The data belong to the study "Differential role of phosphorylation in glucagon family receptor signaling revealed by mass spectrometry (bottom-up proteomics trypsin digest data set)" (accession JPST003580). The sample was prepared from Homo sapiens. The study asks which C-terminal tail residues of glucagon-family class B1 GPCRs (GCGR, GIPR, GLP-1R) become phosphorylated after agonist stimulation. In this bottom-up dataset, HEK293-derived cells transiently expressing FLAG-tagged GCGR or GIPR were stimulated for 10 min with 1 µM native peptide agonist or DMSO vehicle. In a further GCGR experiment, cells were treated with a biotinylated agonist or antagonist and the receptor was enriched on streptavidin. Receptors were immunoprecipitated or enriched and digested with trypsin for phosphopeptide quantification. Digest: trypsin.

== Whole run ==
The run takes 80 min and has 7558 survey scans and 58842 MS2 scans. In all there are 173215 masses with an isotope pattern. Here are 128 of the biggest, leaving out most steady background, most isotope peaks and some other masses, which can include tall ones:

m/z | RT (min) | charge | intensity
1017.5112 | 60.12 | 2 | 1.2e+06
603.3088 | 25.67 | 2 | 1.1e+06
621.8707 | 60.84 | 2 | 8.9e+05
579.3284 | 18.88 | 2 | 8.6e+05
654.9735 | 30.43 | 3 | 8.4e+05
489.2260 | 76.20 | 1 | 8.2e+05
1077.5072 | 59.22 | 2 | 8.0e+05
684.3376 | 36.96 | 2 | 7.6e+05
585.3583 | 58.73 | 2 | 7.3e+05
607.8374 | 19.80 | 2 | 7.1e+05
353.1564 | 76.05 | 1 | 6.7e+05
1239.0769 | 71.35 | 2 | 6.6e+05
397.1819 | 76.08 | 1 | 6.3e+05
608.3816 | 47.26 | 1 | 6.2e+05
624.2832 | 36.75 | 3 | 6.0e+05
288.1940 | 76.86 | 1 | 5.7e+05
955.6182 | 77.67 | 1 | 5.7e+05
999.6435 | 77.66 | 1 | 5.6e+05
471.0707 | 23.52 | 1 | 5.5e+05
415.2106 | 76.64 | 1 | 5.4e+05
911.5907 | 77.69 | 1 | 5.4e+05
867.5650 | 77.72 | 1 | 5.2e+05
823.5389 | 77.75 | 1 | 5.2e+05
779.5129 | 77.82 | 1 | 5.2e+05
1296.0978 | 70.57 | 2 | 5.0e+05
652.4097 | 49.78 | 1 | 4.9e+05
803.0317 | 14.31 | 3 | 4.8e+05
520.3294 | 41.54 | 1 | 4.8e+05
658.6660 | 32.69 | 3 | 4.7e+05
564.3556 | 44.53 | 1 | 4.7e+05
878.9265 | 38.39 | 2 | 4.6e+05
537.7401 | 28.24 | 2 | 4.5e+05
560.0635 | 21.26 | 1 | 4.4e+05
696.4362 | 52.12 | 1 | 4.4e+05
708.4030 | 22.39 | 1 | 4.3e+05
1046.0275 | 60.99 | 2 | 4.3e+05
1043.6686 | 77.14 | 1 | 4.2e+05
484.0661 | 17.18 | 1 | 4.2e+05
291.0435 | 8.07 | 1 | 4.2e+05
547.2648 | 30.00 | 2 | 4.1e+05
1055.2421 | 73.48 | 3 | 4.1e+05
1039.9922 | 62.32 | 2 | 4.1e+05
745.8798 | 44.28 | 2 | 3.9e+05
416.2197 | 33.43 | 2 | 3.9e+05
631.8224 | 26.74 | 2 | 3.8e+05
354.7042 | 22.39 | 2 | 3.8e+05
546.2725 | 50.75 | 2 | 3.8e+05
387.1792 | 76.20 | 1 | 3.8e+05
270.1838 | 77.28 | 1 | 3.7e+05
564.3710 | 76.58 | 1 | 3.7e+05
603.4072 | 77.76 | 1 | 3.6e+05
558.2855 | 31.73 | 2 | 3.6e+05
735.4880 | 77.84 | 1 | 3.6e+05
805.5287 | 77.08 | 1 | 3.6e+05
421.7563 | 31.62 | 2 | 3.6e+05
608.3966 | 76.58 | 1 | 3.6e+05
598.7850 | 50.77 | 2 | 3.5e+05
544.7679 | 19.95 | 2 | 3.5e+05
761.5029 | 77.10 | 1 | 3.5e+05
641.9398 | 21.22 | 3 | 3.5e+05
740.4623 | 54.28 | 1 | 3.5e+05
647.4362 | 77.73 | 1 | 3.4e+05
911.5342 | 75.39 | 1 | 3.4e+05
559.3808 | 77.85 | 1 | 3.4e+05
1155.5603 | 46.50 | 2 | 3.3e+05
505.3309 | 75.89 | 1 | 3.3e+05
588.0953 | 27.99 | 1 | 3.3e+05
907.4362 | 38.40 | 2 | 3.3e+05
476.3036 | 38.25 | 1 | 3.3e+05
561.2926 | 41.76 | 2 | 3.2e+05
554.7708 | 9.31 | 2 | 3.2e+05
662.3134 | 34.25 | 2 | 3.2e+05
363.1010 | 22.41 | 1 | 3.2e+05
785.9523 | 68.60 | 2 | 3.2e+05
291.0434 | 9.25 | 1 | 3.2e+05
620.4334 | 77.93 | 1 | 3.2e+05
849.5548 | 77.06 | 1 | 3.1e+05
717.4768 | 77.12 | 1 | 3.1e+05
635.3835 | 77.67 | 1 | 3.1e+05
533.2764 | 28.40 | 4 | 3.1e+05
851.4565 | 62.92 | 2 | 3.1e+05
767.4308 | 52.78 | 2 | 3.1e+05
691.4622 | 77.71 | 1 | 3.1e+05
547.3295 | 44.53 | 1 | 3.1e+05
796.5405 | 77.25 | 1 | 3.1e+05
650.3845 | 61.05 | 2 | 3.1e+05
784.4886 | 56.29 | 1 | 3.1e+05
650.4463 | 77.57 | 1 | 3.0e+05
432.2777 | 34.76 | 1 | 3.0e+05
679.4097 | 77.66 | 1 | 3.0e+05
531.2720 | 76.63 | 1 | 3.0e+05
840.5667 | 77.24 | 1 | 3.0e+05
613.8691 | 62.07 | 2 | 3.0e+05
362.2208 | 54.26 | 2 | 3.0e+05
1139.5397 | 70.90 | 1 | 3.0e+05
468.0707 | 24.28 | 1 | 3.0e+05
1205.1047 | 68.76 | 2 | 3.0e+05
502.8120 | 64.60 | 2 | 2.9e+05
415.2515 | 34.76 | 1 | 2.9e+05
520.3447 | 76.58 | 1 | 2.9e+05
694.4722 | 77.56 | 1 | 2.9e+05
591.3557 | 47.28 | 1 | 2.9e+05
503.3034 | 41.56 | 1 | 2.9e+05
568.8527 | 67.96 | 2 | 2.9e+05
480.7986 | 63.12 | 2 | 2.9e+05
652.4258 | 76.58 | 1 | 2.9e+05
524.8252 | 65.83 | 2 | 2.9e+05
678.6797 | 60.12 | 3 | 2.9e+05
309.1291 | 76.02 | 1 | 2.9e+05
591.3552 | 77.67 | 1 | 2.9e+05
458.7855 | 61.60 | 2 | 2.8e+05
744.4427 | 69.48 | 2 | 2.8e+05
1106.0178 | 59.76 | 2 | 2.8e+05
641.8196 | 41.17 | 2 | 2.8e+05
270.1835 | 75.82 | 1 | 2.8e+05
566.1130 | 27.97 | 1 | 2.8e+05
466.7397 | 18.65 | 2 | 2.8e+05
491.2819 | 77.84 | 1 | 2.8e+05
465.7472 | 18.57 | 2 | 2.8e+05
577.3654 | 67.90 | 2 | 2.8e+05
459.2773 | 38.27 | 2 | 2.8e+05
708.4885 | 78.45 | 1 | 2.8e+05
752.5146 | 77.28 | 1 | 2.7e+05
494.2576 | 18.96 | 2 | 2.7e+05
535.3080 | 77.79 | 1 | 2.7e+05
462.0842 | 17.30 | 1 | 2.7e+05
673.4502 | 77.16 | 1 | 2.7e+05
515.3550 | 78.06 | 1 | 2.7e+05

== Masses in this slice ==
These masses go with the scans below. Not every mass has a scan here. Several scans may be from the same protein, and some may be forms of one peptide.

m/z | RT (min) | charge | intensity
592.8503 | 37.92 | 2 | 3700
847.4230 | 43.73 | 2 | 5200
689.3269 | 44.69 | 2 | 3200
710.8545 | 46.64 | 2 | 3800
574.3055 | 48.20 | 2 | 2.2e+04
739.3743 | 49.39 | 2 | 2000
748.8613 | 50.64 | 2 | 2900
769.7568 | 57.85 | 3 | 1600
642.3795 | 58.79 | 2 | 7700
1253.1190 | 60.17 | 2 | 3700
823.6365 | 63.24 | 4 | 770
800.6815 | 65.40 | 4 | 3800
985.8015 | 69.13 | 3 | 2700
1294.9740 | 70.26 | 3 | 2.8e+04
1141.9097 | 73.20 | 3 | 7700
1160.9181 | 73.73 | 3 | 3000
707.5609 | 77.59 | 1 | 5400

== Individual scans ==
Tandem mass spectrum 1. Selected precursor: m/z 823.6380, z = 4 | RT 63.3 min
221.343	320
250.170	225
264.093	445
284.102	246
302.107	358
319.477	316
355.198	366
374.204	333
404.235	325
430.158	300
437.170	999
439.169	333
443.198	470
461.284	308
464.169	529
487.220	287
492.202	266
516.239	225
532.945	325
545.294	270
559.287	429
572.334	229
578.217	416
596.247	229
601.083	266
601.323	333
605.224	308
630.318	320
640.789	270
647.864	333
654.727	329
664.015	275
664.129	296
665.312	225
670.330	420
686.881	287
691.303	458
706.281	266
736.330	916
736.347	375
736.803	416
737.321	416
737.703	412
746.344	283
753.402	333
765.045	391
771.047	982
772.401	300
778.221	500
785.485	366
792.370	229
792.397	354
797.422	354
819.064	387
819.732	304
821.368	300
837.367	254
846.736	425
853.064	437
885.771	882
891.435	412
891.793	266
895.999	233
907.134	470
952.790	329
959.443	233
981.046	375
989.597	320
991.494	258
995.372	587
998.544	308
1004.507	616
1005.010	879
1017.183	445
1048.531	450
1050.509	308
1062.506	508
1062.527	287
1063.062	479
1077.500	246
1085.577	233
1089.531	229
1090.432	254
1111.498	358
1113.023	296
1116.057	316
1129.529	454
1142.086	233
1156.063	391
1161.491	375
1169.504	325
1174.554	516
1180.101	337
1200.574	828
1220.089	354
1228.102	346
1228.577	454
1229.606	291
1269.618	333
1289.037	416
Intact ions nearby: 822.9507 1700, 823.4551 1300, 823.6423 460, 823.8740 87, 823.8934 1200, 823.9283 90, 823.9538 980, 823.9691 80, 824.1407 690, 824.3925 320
Call: no reliable match

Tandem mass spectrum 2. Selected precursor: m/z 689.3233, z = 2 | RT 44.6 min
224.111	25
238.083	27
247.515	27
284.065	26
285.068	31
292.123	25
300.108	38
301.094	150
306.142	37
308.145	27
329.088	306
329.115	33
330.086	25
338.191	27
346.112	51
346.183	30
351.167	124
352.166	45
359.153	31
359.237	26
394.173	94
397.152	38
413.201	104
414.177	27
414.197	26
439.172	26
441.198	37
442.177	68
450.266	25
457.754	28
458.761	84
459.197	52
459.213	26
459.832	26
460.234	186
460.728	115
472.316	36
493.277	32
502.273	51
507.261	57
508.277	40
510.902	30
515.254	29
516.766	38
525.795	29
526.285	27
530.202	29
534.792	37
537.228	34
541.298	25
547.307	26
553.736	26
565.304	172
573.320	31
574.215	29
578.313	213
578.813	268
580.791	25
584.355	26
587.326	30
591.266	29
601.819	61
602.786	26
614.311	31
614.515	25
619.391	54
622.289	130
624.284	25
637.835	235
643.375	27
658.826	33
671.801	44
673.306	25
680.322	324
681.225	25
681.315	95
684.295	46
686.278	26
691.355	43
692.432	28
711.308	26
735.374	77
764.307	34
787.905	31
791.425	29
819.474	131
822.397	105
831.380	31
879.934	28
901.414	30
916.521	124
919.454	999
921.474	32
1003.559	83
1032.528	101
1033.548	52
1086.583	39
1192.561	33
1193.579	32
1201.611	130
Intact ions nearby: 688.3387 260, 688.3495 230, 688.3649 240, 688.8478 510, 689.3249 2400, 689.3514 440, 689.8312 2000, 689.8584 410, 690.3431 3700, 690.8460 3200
Call: [Carbamidomethyl]-QC[Carbamidomethyl]LPSLDLSC[Carbamidomethyl]K (strong)
Fragment annotation: [(394.173, "y3"), (507.261, "y4"), (622.289, "y5"), (735.374, "y6"), (822.397, "y7"), (919.454, "y8"), (460.234, "y8++"), (1032.528, "y9"), (516.766, "y9++"), (1192.561, "y10"), (346.112, "b2"), (459.197, "b3"), (329.088, "b2-NH3"), (441.198, "b3-H2O"), (442.177, "b3-NH3"), (680.322, "precursor-H2O++"), (413.201, "internal PSLD"), (526.285, "internal PSLDL")]

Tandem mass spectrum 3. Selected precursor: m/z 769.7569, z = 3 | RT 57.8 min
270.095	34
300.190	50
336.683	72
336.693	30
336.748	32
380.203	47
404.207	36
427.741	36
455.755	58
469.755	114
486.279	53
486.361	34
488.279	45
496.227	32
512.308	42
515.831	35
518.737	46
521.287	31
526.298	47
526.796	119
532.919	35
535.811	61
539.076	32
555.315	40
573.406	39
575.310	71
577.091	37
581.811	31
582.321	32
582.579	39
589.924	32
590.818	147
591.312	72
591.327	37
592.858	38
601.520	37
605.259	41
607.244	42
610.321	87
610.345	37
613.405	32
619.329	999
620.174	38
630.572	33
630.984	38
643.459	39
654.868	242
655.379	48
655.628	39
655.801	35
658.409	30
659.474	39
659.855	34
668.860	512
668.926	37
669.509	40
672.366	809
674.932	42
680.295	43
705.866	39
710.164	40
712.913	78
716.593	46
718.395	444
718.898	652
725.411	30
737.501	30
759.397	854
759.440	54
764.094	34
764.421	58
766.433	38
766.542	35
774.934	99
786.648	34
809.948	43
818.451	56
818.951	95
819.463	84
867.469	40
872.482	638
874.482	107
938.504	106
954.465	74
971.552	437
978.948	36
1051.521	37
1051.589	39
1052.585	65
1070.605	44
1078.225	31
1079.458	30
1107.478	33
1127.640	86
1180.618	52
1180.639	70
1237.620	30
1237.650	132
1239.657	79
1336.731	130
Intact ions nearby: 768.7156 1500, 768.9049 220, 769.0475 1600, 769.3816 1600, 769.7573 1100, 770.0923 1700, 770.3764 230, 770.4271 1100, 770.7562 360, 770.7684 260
Call: [Carbamidomethyl]-LLSRPQDALEGVVLSPSLEAR (very weak) or LLSRPQD[Carbamidomethyl]ALEGVVLSPSLEAR (very weak)
Same sequence; the site is what is uncertain.
Fragment annotation for the leading candidate: [(488.279, "y4"), (575.310, "y5"), (672.366, "y6"), (336.683, "y6++"), (759.397, "y7"), (380.203, "y7++"), (872.482, "y8"), (971.552, "y9"), (486.279, "y9++"), (1070.605, "y10"), (535.811, "y10++"), (1127.640, "y11"), (867.469, "b7"), (938.504, "b8"), (469.755, "b8++"), (1051.589, "b9"), (526.298, "b9++"), (1180.639, "b10"), (590.818, "b10++"), (1237.650, "b11"), (619.329, "b11++"), (1336.731, "b12"), (668.860, "b12++"), (718.395, "b13++"), (774.934, "b14++"), (818.451, "b15++"), (427.741, "y8-H2O++"), (555.315, "y11-H2O++"), (1239.657, "y12-NH3"), (581.811, "b10-H2O++"), (610.321, "b11-H2O++"), (659.855, "b12-H2O++"), (766.433, "b14-NH3++"), (809.948, "b15-NH3++"), (764.094, "precursor-NH3+++"), (300.190, "internal VLS"), (718.898, "b13++ isotope"), (818.951, "b15++ isotope")]

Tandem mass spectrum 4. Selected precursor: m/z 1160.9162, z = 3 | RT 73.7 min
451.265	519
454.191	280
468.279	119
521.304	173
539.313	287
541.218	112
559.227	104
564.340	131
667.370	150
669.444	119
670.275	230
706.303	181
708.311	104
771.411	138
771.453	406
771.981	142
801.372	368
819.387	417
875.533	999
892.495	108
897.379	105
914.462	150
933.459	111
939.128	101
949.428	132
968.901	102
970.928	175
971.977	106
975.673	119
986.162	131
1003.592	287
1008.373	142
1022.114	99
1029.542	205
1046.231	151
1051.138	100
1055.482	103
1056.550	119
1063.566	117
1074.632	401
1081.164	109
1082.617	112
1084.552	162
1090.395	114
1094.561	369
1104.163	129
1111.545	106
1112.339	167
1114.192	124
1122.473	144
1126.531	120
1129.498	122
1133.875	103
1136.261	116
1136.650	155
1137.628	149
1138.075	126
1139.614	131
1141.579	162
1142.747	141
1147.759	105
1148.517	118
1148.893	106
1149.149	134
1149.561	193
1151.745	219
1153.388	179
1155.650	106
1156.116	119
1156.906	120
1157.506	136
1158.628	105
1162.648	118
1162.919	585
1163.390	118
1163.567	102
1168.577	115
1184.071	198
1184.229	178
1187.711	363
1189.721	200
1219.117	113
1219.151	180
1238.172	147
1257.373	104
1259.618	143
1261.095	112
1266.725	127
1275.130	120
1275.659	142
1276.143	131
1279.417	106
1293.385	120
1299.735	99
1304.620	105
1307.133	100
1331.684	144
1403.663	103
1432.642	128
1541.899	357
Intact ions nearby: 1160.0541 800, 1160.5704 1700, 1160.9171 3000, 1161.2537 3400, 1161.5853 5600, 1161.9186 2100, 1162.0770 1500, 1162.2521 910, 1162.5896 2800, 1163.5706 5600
Call: [Carbamidomethyl]-EEGVSFLINTFEGGGC[Carbamidomethyl]GQPSGILAQPTLLYLR (very weak)
Fragment annotation: [(451.265, "y3"), (875.533, "y7"), (1003.592, "y8"), (1074.632, "y9"), (1187.711, "y10"), (1541.899, "y14"), (771.453, "y14++"), (1029.542, "y20++"), (1275.130, "y24++"), (1331.684, "y25++"), (706.303, "b6"), (819.387, "b7"), (454.191, "b4-H2O"), (541.218, "b5-H2O"), (801.372, "b7-H2O"), (914.462, "b8-H2O"), (468.279, "internal PSGIL"), (539.313, "internal PSGILA")]

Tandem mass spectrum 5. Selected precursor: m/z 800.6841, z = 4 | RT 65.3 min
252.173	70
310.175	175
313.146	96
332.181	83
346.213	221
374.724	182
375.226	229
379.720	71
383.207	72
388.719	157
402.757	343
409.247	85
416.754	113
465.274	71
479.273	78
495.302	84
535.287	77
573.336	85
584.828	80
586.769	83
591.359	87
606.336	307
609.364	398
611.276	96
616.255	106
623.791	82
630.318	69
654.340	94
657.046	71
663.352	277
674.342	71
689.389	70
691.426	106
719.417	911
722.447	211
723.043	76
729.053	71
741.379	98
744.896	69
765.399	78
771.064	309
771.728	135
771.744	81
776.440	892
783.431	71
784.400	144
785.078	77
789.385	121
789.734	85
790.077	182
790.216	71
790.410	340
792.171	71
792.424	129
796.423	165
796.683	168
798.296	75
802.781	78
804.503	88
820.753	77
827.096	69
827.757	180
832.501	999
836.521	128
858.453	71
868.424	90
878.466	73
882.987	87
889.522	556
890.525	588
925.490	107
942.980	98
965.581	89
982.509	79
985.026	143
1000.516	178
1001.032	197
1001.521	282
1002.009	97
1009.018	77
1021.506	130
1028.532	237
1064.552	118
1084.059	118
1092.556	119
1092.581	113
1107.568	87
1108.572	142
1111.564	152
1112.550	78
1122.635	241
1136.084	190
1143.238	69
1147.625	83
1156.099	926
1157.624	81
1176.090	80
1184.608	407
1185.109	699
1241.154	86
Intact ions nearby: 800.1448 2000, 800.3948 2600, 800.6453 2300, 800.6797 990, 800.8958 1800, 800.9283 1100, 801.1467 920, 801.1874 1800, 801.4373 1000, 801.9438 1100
Call: AGLLHNILPSQSTDLH[Carbamidomethyl]HSVGTELLSLVYK (very weak) or AGLLHNILPSQSTDLHH[Carbamidomethyl]SVGTELLSLVYK (very weak)
Same sequence; the site is what is uncertain.
Fragment annotation for the leading candidate: [(310.175, "y2"), (409.247, "y3"), (609.364, "y5"), (722.447, "y6"), (1122.635, "y10"), (985.026, "y17++"), (1028.532, "y18++"), (1092.556, "y19++"), (1136.084, "y20++"), (1184.608, "y21++"), (790.077, "y21+++"), (1241.154, "y22++"), (827.757, "y22+++"), (606.336, "b6"), (719.417, "b7"), (832.501, "b8"), (416.754, "b8++"), (465.274, "b9++"), (591.359, "y5-H2O"), (925.490, "y16-H2O++"), (1084.059, "y19-NH3++"), (1176.090, "y21-NH3++"), (691.426, "a7"), (804.503, "a8"), (796.423, "precursor-NH3++++"), (616.255, "internal PSQSTD"), (790.410, "y21+++ isotope"), (1185.109, "y21++ isotope")]

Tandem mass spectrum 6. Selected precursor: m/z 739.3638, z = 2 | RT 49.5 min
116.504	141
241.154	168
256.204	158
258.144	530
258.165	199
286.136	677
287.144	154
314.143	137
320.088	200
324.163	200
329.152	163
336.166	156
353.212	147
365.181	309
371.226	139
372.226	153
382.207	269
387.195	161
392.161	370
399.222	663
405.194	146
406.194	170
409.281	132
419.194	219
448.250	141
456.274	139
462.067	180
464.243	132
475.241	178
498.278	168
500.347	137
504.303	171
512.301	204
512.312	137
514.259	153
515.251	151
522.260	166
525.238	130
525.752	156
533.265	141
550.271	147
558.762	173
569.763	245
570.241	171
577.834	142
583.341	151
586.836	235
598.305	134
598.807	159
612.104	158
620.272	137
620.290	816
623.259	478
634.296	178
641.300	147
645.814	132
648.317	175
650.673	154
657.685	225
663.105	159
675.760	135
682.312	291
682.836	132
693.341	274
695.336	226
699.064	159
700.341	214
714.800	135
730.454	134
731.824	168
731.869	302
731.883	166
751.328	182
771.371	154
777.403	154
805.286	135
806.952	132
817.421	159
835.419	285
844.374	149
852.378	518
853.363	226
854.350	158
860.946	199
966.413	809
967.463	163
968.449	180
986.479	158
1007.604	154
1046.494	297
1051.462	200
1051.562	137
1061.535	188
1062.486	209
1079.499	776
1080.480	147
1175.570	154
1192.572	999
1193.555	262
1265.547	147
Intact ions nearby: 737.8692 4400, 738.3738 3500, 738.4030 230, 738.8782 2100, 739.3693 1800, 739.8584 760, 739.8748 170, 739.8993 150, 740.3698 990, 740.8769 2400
Call: [Carbamidomethyl]-DLLLNTMSQEEK (moderate)
Fragment annotation: [(405.194, "y3"), (533.265, "y4"), (620.290, "y5"), (751.328, "y6"), (852.378, "y7"), (966.413, "y8"), (1079.499, "y9"), (1192.572, "y10"), (286.136, "b2"), (399.222, "b3"), (512.312, "b4"), (387.195, "y3-H2O"), (515.251, "y4-H2O"), (1062.486, "y9-NH3"), (1175.570, "y10-NH3"), (258.144, "a2"), (371.226, "a3")]

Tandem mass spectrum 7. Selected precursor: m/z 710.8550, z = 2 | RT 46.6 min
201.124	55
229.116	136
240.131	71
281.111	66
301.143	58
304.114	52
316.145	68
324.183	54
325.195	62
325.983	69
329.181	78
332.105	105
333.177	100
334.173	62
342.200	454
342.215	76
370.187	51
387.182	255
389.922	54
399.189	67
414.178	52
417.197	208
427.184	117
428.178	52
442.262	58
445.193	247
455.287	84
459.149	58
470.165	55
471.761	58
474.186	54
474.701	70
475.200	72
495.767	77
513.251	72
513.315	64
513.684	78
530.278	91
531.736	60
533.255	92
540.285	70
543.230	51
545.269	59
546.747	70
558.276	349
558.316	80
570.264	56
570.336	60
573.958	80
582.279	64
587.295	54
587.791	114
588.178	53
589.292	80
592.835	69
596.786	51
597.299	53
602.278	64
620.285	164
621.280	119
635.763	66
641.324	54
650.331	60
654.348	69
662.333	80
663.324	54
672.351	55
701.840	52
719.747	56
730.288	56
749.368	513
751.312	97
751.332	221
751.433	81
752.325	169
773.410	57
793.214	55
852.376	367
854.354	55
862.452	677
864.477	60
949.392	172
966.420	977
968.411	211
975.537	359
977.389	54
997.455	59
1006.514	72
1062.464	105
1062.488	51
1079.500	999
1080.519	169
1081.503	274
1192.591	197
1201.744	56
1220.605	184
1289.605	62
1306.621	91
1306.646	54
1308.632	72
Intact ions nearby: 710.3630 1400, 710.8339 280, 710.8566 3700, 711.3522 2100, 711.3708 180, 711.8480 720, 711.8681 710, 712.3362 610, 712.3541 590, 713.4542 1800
Call: DLLLNTMSQEEK (very strong)
Fragment annotation: [(533.255, "y4"), (620.285, "y5"), (751.332, "y6"), (852.376, "y7"), (966.420, "y8"), (1079.500, "y9"), (1192.591, "y10"), (596.786, "y10++"), (229.116, "b2"), (342.200, "b3"), (455.287, "b4"), (387.182, "y3-H2O"), (602.278, "y5-H2O"), (949.392, "y8-NH3"), (474.701, "y8-H2O++"), (475.200, "y8-NH3++"), (1062.488, "y9-NH3"), (531.736, "y9-NH3++"), (587.791, "y10-H2O++"), (201.124, "a2"), (701.840, "precursor-H2O++"), (329.181, "internal LNT"), (442.262, "internal LLNT")]
Probable second peptide in the scan: ISDEILSDTIGEK (2+), giving y3 333.177, b4 445.193, b5 558.276, y6 662.333, y7 749.368, y8 862.452, y9 975.537

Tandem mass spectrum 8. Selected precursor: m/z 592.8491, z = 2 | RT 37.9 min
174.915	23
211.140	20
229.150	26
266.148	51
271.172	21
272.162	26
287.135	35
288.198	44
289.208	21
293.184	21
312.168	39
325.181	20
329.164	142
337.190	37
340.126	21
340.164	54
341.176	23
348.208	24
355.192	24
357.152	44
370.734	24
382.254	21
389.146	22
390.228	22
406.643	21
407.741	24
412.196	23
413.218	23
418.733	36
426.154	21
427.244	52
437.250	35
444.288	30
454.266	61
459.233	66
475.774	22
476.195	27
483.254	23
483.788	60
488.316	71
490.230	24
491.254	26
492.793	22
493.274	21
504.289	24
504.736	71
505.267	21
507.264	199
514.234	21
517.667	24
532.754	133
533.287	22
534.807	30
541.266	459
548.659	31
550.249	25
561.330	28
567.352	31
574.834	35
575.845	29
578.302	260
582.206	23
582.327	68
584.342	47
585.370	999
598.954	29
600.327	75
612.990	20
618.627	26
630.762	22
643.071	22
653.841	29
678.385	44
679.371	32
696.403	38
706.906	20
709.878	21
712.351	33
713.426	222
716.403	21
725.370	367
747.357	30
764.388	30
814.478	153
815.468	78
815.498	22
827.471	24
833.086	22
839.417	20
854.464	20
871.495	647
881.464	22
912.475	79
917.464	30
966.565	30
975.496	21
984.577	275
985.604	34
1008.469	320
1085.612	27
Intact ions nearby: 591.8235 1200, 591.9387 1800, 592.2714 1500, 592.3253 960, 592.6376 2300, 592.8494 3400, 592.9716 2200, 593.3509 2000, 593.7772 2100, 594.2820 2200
Call: VTLGTQPTVLR (very strong)
Fragment annotation: [(288.198, "y2"), (488.316, "y4"), (585.370, "y5"), (293.184, "y5++"), (713.426, "y6"), (814.478, "y7"), (407.741, "y7++"), (871.495, "y8"), (984.577, "y9"), (492.793, "y9++"), (1085.612, "y10"), (600.327, "b6"), (271.172, "y2-NH3"), (567.352, "y5-H2O"), (696.403, "y6-NH3"), (348.208, "y6-H2O++"), (854.464, "y8-NH3"), (427.244, "y8-H2O++"), (966.565, "y9-H2O"), (483.788, "y9-H2O++"), (534.807, "y10-NH3++"), (454.266, "b5-H2O"), (582.327, "b6-H2O"), (679.371, "b7-H2O"), (584.342, "precursor-NH3++"), (287.135, "internal GTQ")]

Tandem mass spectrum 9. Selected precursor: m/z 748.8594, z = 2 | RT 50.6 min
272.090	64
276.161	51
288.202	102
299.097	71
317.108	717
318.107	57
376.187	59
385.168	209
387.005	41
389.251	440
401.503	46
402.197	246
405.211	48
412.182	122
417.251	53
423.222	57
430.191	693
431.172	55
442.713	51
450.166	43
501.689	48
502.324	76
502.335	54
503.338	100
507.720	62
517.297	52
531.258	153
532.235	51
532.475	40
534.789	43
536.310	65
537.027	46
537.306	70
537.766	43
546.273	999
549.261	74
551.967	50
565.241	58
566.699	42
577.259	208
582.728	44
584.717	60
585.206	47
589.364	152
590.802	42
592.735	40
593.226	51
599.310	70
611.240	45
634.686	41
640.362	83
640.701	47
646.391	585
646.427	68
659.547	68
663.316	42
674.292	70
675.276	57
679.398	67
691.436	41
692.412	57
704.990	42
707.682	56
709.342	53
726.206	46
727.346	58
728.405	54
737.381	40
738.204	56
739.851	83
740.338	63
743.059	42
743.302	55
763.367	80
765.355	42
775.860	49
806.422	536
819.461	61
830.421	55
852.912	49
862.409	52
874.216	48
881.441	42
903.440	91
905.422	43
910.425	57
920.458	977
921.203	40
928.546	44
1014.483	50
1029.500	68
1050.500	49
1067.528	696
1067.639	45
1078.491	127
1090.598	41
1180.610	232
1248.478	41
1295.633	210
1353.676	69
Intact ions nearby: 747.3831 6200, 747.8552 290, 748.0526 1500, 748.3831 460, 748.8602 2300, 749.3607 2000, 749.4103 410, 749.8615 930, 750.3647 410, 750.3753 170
Call: [Carbamidomethyl]-SGDLFNC[Carbamidomethyl]GSLTIR (moderate)
Fragment annotation: [(288.202, "y2"), (389.251, "y3"), (502.335, "y4"), (589.364, "y5"), (646.391, "y6"), (806.422, "y7"), (920.458, "y8"), (1067.528, "y9"), (1180.610, "y10"), (590.802, "y10++"), (1295.633, "y11"), (317.108, "b3"), (430.191, "b4"), (577.259, "b5"), (903.440, "y8-NH3"), (1050.500, "y9-NH3"), (299.097, "b3-H2O"), (412.182, "b4-H2O"), (402.197, "a4"), (549.261, "a5"), (739.851, "precursor-H2O++"), (740.338, "precursor-NH3++"), (376.187, "internal DLF")]

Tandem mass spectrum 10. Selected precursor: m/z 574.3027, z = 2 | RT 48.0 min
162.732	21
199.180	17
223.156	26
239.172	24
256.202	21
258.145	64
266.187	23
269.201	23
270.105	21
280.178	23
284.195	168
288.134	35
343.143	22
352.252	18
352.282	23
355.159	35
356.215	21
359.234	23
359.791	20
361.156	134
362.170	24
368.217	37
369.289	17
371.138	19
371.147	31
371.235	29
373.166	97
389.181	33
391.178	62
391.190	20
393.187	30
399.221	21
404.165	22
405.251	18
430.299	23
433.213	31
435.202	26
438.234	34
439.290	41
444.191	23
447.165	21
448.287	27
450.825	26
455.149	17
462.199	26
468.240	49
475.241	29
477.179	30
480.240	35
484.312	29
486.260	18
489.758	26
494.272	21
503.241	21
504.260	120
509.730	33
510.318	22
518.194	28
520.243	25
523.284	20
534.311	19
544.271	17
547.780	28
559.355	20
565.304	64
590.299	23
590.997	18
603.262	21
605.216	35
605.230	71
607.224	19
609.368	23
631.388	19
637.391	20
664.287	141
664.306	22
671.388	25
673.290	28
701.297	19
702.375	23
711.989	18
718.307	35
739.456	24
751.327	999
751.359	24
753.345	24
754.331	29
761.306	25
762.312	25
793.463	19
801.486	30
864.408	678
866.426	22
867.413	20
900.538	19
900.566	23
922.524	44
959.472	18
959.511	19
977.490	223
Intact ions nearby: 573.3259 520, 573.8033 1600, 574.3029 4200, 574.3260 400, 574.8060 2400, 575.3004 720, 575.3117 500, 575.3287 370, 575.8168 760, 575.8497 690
Call: GLLLSC[Carbamidomethyl]IEDK (very strong)
Fragment annotation: [(391.178, "y3"), (504.260, "y4"), (664.306, "y5"), (751.327, "y6"), (864.408, "y7"), (977.490, "y8"), (284.195, "b3"), (484.312, "b5"), (373.166, "y3-H2O"), (486.260, "y4-H2O"), (959.472, "y8-H2O"), (480.240, "y8-H2O++"), (266.187, "b3-H2O"), (256.202, "a3"), (565.304, "precursor-H2O++")]

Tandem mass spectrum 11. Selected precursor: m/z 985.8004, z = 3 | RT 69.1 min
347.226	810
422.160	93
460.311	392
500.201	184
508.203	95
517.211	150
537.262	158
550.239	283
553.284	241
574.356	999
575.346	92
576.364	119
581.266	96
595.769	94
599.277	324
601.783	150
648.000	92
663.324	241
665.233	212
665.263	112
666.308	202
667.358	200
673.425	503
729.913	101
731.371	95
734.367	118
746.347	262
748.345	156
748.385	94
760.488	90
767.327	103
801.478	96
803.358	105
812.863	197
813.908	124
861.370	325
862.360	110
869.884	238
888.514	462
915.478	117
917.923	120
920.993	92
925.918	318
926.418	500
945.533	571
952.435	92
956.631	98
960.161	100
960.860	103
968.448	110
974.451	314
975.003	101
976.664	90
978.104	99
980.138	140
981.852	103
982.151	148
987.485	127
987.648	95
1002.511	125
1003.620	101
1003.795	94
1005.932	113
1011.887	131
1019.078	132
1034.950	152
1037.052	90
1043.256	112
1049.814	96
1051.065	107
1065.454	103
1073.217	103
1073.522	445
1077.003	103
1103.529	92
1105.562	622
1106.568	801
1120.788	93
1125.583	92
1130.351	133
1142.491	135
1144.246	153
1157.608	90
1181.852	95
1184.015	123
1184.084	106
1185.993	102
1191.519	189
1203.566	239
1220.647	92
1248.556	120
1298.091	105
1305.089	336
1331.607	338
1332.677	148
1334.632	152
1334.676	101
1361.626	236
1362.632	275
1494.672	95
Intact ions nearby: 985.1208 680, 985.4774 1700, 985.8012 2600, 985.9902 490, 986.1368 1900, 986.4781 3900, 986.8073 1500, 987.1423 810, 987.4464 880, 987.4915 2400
Call: HSSSTVFDLVEEYENIC[Carbamidomethyl]GSQVNILSK (very strong)
Fragment annotation: [(347.226, "y3"), (460.311, "y4"), (574.356, "y5"), (673.425, "y6"), (801.478, "y7"), (888.514, "y8"), (945.533, "y9"), (1105.562, "y10"), (553.284, "y10++"), (1332.677, "y12"), (731.371, "y13++"), (500.201, "b5"), (599.277, "b6"), (746.347, "b7"), (861.370, "b8"), (974.451, "b9"), (1073.522, "b10"), (537.262, "b10++"), (601.783, "b11++"), (1331.607, "b12"), (666.308, "b12++"), (1494.672, "b13"), (925.918, "b16++"), (1005.932, "b17++"), (1191.519, "b21++"), (1248.556, "b22++"), (1305.089, "b23++"), (1361.626, "b24++"), (581.266, "b6-H2O"), (803.358, "b14-H2O++"), (980.138, "precursor-NH3+++"), (926.418, "b16++ isotope"), (1106.568, "y10 isotope")]

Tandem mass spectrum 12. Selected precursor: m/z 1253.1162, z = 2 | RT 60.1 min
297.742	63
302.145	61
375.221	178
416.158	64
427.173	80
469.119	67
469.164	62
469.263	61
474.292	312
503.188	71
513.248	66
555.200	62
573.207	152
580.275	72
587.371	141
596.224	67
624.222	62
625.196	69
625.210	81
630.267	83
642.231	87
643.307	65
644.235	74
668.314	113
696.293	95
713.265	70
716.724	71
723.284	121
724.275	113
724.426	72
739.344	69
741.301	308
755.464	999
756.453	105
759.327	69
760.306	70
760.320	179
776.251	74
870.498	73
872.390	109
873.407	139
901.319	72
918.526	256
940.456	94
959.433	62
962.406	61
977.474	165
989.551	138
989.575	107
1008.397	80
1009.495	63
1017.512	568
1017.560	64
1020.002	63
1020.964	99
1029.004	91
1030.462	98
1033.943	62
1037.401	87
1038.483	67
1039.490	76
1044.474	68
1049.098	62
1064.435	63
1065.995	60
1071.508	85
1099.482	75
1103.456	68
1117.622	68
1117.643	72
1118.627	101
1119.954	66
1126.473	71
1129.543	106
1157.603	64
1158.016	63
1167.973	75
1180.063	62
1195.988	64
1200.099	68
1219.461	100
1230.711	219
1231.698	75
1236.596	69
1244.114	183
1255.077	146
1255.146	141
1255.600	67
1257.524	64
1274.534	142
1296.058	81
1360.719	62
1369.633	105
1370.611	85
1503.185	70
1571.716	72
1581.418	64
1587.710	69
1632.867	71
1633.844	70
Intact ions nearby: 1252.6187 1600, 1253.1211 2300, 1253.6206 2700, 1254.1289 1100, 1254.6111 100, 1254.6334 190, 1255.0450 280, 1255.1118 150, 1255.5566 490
Call: EEENASVIDSAELQAYPALVVEK as its M+1 isotope (strong)
Fragment annotation: [(375.221, "y3"), (474.292, "y4"), (587.371, "y5"), (755.464, "y7"), (918.526, "y8"), (989.575, "y9"), (1117.622, "y10"), (1230.711, "y11"), (1632.867, "y15"), (573.207, "b5"), (759.327, "b7"), (872.390, "b8"), (1274.534, "b12"), (555.200, "b5-H2O"), (642.231, "b6-H2O"), (741.301, "b7-H2O"), (1257.524, "b12-NH3"), (1369.633, "b13-H2O"), (1370.611, "b13-NH3"), (1244.114, "precursor-NH3++"), (1118.627, "y10 isotope")]

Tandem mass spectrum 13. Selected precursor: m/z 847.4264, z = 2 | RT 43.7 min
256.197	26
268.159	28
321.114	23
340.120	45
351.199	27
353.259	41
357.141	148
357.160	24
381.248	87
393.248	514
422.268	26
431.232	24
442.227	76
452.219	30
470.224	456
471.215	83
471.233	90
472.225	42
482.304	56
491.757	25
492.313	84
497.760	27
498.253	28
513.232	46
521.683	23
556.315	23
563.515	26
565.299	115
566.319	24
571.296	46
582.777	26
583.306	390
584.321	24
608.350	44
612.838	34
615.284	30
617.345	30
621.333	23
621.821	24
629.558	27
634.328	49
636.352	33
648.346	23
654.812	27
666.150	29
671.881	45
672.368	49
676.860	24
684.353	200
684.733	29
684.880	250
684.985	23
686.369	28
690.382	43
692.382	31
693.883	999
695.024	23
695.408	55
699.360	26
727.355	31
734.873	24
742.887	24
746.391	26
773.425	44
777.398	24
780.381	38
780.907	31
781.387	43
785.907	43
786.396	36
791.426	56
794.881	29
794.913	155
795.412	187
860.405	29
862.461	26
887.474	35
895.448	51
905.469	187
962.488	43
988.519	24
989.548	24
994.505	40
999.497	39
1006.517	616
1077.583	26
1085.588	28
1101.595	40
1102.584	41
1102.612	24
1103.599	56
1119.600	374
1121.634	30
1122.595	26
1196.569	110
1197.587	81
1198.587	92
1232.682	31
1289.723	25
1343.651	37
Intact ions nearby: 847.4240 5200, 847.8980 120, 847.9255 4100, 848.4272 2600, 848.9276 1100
Call: SDPGLLTNTM[Carbamidomethyl]DVFVK (weak) or SDPGLLTNTMD[Carbamidomethyl]VFVK (very weak)
Same sequence; the site is what is uncertain.
Fragment annotation for the leading candidate: [(393.248, "y3"), (492.313, "y4"), (795.412, "y6"), (746.391, "y13++"), (357.141, "b4"), (470.224, "b5"), (583.306, "b6"), (684.353, "b7"), (777.398, "y6-H2O"), (794.913, "y14-H2O++"), (452.219, "b5-H2O"), (565.299, "b6-H2O"), (780.381, "b8-H2O"), (781.387, "b8-NH3"), (442.227, "a5"), (381.248, "internal PGLL")]

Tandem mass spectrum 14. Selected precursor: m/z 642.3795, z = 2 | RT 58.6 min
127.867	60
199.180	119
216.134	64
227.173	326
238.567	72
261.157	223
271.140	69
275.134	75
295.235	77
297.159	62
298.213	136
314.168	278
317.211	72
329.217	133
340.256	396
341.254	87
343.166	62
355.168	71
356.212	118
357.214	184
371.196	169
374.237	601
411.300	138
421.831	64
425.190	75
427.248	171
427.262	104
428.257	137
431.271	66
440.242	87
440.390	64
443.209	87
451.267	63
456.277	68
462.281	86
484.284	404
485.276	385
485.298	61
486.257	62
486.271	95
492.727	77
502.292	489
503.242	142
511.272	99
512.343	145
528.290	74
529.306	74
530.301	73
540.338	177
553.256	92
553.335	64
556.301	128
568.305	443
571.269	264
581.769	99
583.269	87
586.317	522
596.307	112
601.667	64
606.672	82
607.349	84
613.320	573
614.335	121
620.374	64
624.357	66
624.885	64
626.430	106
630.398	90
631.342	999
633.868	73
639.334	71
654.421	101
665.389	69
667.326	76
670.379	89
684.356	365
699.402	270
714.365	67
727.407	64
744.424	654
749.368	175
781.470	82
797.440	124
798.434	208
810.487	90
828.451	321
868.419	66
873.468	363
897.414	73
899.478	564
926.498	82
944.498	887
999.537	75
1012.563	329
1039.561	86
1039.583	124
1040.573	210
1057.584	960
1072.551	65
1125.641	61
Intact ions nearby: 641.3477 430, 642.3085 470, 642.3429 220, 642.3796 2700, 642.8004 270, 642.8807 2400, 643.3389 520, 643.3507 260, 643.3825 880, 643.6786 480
Call: IALLEE[Carbamidomethyl]ARRR (very weak) or ILALEE[Carbamidomethyl]ARRR (very weak)
The order of two neighbouring residues is in doubt.
Fragment annotation for the leading candidate: [(744.424, "y5"), (873.468, "y6"), (298.213, "b3"), (411.300, "b4"), (540.338, "b5"), (797.440, "b7"), (512.343, "a5"), (633.868, "precursor-NH3++")]

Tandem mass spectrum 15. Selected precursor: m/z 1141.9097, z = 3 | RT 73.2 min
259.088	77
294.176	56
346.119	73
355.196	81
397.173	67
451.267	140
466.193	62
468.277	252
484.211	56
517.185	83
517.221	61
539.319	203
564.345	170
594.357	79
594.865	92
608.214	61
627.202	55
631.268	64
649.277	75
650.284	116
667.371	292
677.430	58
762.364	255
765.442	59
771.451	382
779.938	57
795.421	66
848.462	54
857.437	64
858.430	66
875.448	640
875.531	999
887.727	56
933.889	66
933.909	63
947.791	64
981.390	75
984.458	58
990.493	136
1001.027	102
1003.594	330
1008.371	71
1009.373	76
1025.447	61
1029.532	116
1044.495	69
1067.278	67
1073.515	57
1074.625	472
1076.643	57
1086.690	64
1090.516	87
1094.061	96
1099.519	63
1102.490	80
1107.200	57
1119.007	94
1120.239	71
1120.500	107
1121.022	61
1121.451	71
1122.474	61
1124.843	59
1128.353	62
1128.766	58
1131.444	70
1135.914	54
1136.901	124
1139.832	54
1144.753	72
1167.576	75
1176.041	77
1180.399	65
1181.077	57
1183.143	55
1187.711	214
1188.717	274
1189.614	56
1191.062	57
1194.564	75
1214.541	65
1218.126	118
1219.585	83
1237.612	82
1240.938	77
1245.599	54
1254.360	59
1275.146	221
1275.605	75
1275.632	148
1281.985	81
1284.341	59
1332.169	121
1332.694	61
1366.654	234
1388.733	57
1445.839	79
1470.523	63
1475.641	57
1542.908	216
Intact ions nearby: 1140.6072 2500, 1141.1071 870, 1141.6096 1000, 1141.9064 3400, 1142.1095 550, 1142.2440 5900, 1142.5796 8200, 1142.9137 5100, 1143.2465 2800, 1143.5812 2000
Call: EEGVSFLINTFEGGGC[Carbamidomethyl]GQPSGILAQPTLLYLR (very strong)
Fragment annotation: [(451.267, "y3"), (564.345, "y4"), (677.430, "y5"), (875.531, "y7"), (1003.594, "y8"), (1074.625, "y9"), (1187.711, "y10"), (594.357, "y10++"), (771.451, "y14++"), (1001.027, "y19++"), (1029.532, "y20++"), (1094.061, "y21++"), (1167.576, "y22++"), (1218.126, "y23++"), (1275.146, "y24++"), (259.088, "b2"), (649.277, "b6"), (762.364, "b7"), (875.448, "b8"), (1237.612, "b11"), (1366.654, "b12"), (397.173, "b4-H2O"), (484.211, "b5-H2O"), (631.268, "b6-H2O"), (857.437, "b8-H2O"), (1073.515, "b10-NH3"), (1219.585, "b11-H2O"), (1135.914, "precursor-H2O+++"), (346.119, "internal C[Carbamidomethyl]GQ"), (355.196, "internal PSGI"), (468.277, "internal PSGIL"), (539.319, "internal PSGILA"), (1188.717, "y10 isotope")]

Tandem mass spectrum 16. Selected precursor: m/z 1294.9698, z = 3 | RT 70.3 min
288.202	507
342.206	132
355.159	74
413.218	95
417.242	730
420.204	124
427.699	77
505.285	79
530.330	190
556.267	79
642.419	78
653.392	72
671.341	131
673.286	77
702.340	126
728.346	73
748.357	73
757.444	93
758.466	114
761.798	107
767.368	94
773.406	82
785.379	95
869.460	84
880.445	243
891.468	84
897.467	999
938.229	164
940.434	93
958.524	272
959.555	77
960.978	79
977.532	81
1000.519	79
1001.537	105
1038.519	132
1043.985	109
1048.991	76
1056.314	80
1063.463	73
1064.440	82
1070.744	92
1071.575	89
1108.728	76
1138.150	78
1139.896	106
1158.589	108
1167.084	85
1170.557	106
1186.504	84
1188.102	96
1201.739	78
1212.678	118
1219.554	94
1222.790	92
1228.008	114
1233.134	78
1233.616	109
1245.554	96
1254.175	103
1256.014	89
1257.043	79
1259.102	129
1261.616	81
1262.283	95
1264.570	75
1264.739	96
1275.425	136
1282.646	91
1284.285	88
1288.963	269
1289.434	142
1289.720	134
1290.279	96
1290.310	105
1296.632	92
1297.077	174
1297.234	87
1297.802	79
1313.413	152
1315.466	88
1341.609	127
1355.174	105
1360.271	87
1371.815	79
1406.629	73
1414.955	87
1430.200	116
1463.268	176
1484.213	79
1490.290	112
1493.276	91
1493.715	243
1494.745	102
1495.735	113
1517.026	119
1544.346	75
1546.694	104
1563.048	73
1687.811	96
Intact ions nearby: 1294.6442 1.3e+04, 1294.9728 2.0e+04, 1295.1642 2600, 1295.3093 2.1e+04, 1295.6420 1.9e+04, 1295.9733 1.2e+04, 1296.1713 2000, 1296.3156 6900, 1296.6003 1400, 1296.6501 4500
Call: ILDVNDNIPYMEQSSYTIEIQEN[Deamidated]TLNSNLLEIR (weak) or ILDVNDNIPYMEQSSYTIEIQ[Deamidated]ENTLNSNLLEIR (very weak) or ILDVNDNIPYMEQ[Deamidated]SSYTIEIQENTLNSNLLEIR (very weak) or ILDVNDNIPYMEQSSYTIEIQENTLNSNLLEIR as its M+1 isotope (very weak)
Fragment annotation for the leading candidate: [(288.202, "y2"), (417.242, "y3"), (530.330, "y4"), (757.444, "y6"), (958.524, "y8"), (1233.616, "y21++"), (1493.715, "y25++"), (342.206, "b3"), (897.467, "b8"), (1355.174, "y23-NH3++"), (767.368, "b7-NH3"), (880.445, "b8-NH3"), (1288.963, "precursor-H2O+++")]

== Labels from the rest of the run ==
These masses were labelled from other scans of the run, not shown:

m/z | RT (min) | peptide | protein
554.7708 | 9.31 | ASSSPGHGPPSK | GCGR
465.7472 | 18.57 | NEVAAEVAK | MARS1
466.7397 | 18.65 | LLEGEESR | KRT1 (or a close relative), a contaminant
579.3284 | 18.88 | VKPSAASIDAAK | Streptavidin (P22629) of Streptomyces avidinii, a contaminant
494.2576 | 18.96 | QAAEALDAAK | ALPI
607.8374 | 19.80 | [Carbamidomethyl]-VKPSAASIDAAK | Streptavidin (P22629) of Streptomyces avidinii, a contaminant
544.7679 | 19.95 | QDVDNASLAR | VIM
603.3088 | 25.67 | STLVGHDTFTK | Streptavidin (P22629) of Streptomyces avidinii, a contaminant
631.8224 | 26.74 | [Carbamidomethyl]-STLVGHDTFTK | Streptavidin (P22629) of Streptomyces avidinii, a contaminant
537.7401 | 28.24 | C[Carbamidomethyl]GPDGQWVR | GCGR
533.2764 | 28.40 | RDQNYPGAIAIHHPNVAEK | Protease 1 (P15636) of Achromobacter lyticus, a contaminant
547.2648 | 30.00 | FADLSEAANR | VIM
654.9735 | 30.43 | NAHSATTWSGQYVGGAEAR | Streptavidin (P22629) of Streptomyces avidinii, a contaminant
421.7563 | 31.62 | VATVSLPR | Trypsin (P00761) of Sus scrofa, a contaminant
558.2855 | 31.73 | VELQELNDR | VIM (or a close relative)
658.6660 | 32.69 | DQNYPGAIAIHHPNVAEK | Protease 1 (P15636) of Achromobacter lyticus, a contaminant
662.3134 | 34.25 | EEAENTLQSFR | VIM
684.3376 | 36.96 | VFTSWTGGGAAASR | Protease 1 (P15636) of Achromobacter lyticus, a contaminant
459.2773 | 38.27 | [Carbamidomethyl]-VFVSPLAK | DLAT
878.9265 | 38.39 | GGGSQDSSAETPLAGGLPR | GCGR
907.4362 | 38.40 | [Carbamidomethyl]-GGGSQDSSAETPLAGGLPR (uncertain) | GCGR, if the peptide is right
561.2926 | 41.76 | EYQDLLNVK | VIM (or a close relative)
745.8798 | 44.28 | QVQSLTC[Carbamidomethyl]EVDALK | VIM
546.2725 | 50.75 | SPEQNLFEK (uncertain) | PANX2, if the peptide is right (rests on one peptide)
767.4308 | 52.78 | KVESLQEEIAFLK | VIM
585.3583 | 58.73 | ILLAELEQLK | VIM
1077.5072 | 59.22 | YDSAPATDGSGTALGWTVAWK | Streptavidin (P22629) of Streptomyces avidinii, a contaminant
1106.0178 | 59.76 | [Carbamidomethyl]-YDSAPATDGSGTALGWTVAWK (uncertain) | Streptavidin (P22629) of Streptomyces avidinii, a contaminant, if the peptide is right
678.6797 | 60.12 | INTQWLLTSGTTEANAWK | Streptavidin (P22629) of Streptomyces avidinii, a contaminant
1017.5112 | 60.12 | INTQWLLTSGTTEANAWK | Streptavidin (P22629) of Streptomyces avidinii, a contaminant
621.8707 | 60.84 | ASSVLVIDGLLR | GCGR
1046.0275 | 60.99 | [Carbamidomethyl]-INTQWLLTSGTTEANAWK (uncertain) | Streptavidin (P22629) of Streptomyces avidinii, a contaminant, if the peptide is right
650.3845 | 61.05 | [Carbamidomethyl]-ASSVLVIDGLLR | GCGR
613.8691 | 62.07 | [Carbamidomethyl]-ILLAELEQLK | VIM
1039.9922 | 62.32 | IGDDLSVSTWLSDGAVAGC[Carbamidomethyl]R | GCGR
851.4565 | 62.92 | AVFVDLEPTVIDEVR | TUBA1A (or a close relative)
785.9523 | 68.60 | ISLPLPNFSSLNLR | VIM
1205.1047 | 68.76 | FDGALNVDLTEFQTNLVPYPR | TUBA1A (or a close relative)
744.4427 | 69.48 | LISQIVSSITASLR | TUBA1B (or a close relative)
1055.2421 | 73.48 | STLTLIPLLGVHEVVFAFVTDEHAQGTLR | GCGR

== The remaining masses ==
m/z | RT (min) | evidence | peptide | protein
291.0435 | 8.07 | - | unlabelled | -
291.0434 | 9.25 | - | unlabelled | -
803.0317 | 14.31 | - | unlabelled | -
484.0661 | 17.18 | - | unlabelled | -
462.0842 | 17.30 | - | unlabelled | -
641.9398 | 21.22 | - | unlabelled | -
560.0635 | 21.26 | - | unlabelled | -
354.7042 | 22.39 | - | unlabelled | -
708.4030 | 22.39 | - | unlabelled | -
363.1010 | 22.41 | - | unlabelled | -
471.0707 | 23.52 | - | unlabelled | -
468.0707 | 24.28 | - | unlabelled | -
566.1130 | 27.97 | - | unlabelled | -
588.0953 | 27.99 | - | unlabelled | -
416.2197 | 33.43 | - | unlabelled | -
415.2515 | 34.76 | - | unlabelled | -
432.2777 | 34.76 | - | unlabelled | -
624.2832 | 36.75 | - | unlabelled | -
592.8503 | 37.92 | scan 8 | VTLGTQPTVLR | DDB1
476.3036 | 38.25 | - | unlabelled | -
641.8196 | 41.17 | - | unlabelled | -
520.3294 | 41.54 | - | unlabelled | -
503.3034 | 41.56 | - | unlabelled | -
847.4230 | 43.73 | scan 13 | SDPGLLTNTM[Carbamidomethyl]DVFVK (uncertain) | PRKDC, if the peptide is right
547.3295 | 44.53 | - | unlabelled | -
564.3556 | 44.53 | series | likely a PEG-type polymer or detergent, in a series 44.026 Da apart in neutral mass | -
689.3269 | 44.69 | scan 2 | [Carbamidomethyl]-QC[Carbamidomethyl]LPSLDLSC[Carbamidomethyl]K | PRKDC
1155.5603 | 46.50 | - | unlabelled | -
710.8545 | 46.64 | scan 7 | DLLLNTMSQEEK | PRKDC
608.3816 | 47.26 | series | likely a PEG-type polymer or detergent, in a series 44.026 Da apart in neutral mass | -
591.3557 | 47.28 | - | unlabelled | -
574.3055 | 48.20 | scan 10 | GLLLSC[Carbamidomethyl]IEDK | BCKDHB
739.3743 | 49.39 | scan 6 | [Carbamidomethyl]-DLLLNTMSQEEK (uncertain) | PRKDC, if the peptide is right
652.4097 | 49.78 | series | likely a PEG-type polymer or detergent, in a series 44.026 Da apart in neutral mass | -
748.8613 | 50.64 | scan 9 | [Carbamidomethyl]-SGDLFNC[Carbamidomethyl]GSLTIR (uncertain) | BCKDHB, if the peptide is right
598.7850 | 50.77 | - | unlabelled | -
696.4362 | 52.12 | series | likely a PEG-type polymer or detergent, in a series 44.026 Da apart in neutral mass | -
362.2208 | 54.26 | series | likely a PEG-type polymer or detergent, in a series 44.026 Da apart in neutral mass | -
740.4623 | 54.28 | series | likely a PEG-type polymer or detergent, in a series 44.026 Da apart in neutral mass | -
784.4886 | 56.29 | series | likely a PEG-type polymer or detergent, in a series 44.026 Da apart in neutral mass | -
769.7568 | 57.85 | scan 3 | [Carbamidomethyl]-LLSRPQDALEGVVLSPSLEAR (only a guess) | ATAD3A, if the peptide is right
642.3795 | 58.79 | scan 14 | IALLEE[Carbamidomethyl]ARRR (only a guess) | EZR, if the peptide is right
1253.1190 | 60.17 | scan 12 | EEENASVIDSAELQAYPALVVEK as its M+1 isotope | PRKDC
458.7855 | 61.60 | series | likely a PEG-type polymer or detergent, in a series 44.026 Da apart in neutral mass | -
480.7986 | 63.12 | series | likely a PEG-type polymer or detergent, in a series 44.026 Da apart in neutral mass | -
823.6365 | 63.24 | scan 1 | unlabelled | -
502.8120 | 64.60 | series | likely a PEG-type polymer or detergent, in a series 44.026 Da apart in neutral mass | -
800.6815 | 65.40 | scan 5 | AGLLHNILPSQSTDLH[Carbamidomethyl]HSVGTELLSLVYK (only a guess) | PRKDC, if the peptide is right
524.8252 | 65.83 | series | likely a PEG-type polymer or detergent, in a series 44.026 Da apart in neutral mass | -
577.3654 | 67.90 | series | likely a PEG-type polymer or detergent, in a series 44.026 Da apart in neutral mass | -
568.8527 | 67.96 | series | likely a PEG-type polymer or detergent, in a series 44.026 Da apart in neutral mass | -
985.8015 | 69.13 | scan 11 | HSSSTVFDLVEEYENIC[Carbamidomethyl]GSQVNILSK | NUP107
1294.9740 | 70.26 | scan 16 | ILDVNDNIPYMEQSSYTIEIQEN[Deamidated]TLNSNLLEIR (modification uncertain) | DSG1, a contaminant
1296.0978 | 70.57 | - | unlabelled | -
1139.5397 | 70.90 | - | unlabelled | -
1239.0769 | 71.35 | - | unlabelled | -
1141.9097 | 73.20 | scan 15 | EEGVSFLINTFEGGGC[Carbamidomethyl]GQPSGILAQPTLLYLR | PRKDC
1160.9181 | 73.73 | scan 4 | [Carbamidomethyl]-EEGVSFLINTFEGGGC[Carbamidomethyl]GQPSGILAQPTLLYLR (only a guess) | PRKDC, if the peptide is right
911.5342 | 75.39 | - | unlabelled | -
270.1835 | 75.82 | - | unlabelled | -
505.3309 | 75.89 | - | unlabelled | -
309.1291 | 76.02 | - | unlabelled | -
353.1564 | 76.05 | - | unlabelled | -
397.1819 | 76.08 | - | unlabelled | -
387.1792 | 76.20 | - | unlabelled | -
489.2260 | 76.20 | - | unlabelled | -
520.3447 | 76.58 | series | likely a PEG-type polymer or detergent, in a series 44.026 Da apart in neutral mass | -
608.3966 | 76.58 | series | likely a PEG-type polymer or detergent, in a series 44.026 Da apart in neutral mass | -
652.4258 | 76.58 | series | likely a PEG-type polymer or detergent, in a series 44.026 Da apart in neutral mass | -
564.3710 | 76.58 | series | likely a PEG-type polymer or detergent, in a series 44.026 Da apart in neutral mass | -
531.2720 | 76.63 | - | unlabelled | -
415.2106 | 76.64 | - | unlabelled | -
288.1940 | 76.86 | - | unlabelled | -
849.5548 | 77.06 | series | likely a PEG-type polymer or detergent, in a series 44.026 Da apart in neutral mass | -
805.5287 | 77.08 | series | likely a PEG-type polymer or detergent, in a series 44.026 Da apart in neutral mass | -
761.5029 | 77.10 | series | likely a PEG-type polymer or detergent, in a series 44.026 Da apart in neutral mass | -
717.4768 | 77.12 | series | likely a PEG-type polymer or detergent, in a series 44.026 Da apart in neutral mass | -
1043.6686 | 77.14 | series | likely a PEG-type polymer or detergent, in a series 44.026 Da apart in neutral mass | -
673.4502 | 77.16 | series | likely a PEG-type polymer or detergent, in a series 44.026 Da apart in neutral mass | -
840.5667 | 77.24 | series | likely a PEG-type polymer or detergent, in a series 44.026 Da apart in neutral mass | -
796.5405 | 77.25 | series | likely a PEG-type polymer or detergent, in a series 44.026 Da apart in neutral mass | -
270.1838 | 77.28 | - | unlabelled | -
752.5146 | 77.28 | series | likely a PEG-type polymer or detergent, in a series 44.026 Da apart in neutral mass | -
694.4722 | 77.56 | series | likely a PEG-type polymer or detergent, in a series 44.026 Da apart in neutral mass | -
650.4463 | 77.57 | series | likely a PEG-type polymer or detergent, in a series 44.026 Da apart in neutral mass | -
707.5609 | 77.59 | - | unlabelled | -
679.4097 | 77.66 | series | likely a PEG-type polymer or detergent, in a series 44.026 Da apart in neutral mass | -
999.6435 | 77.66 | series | likely a PEG-type polymer or detergent, in a series 44.026 Da apart in neutral mass | -
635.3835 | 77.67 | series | likely a PEG-type polymer or detergent, in a series 44.026 Da apart in neutral mass | -
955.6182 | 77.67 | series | likely a PEG-type polymer or detergent, in a series 44.026 Da apart in neutral mass | -
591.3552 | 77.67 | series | likely a PEG-type polymer or detergent, in a series 44.026 Da apart in neutral mass | -
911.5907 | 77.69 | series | likely a PEG-type polymer or detergent, in a series 44.026 Da apart in neutral mass | -
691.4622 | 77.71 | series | likely a PEG-type polymer or detergent, in a series 44.026 Da apart in neutral mass | -
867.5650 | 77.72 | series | likely a PEG-type polymer or detergent, in a series 44.026 Da apart in neutral mass | -
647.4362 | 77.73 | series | likely a PEG-type polymer or detergent, in a series 44.026 Da apart in neutral mass | -
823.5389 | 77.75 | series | likely a PEG-type polymer or detergent, in a series 44.026 Da apart in neutral mass | -
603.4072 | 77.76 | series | likely a PEG-type polymer or detergent, in a series 44.026 Da apart in neutral mass | -
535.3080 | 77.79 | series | likely a PEG-type polymer or detergent, in a series 44.026 Da apart in neutral mass | -
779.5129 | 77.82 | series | likely a PEG-type polymer or detergent, in a series 44.026 Da apart in neutral mass | -
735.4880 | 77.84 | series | likely a PEG-type polymer or detergent, in a series 44.026 Da apart in neutral mass | -
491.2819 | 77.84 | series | likely a PEG-type polymer or detergent, in a series 44.026 Da apart in neutral mass | -
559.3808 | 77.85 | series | likely a PEG-type polymer or detergent, in a series 44.026 Da apart in neutral mass | -
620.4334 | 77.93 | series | likely a PEG-type polymer or detergent, in a series 44.026 Da apart in neutral mass | -
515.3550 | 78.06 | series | likely a PEG-type polymer or detergent, in a series 44.026 Da apart in neutral mass | -
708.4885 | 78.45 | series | likely a PEG-type polymer or detergent, in a series 44.026 Da apart in neutral mass | -

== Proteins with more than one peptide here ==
- Scans 2, 7, 12 and 15: 4 peptides of DNA-dependent protein kinase catalytic subunit (PRKDC, P78527). These scans cover residues 1214-1245, 1498-1508, 3427-3449 and 3814-3825 of its 4128 residues. Scans 4, 5, 6 and 13 may belong here too.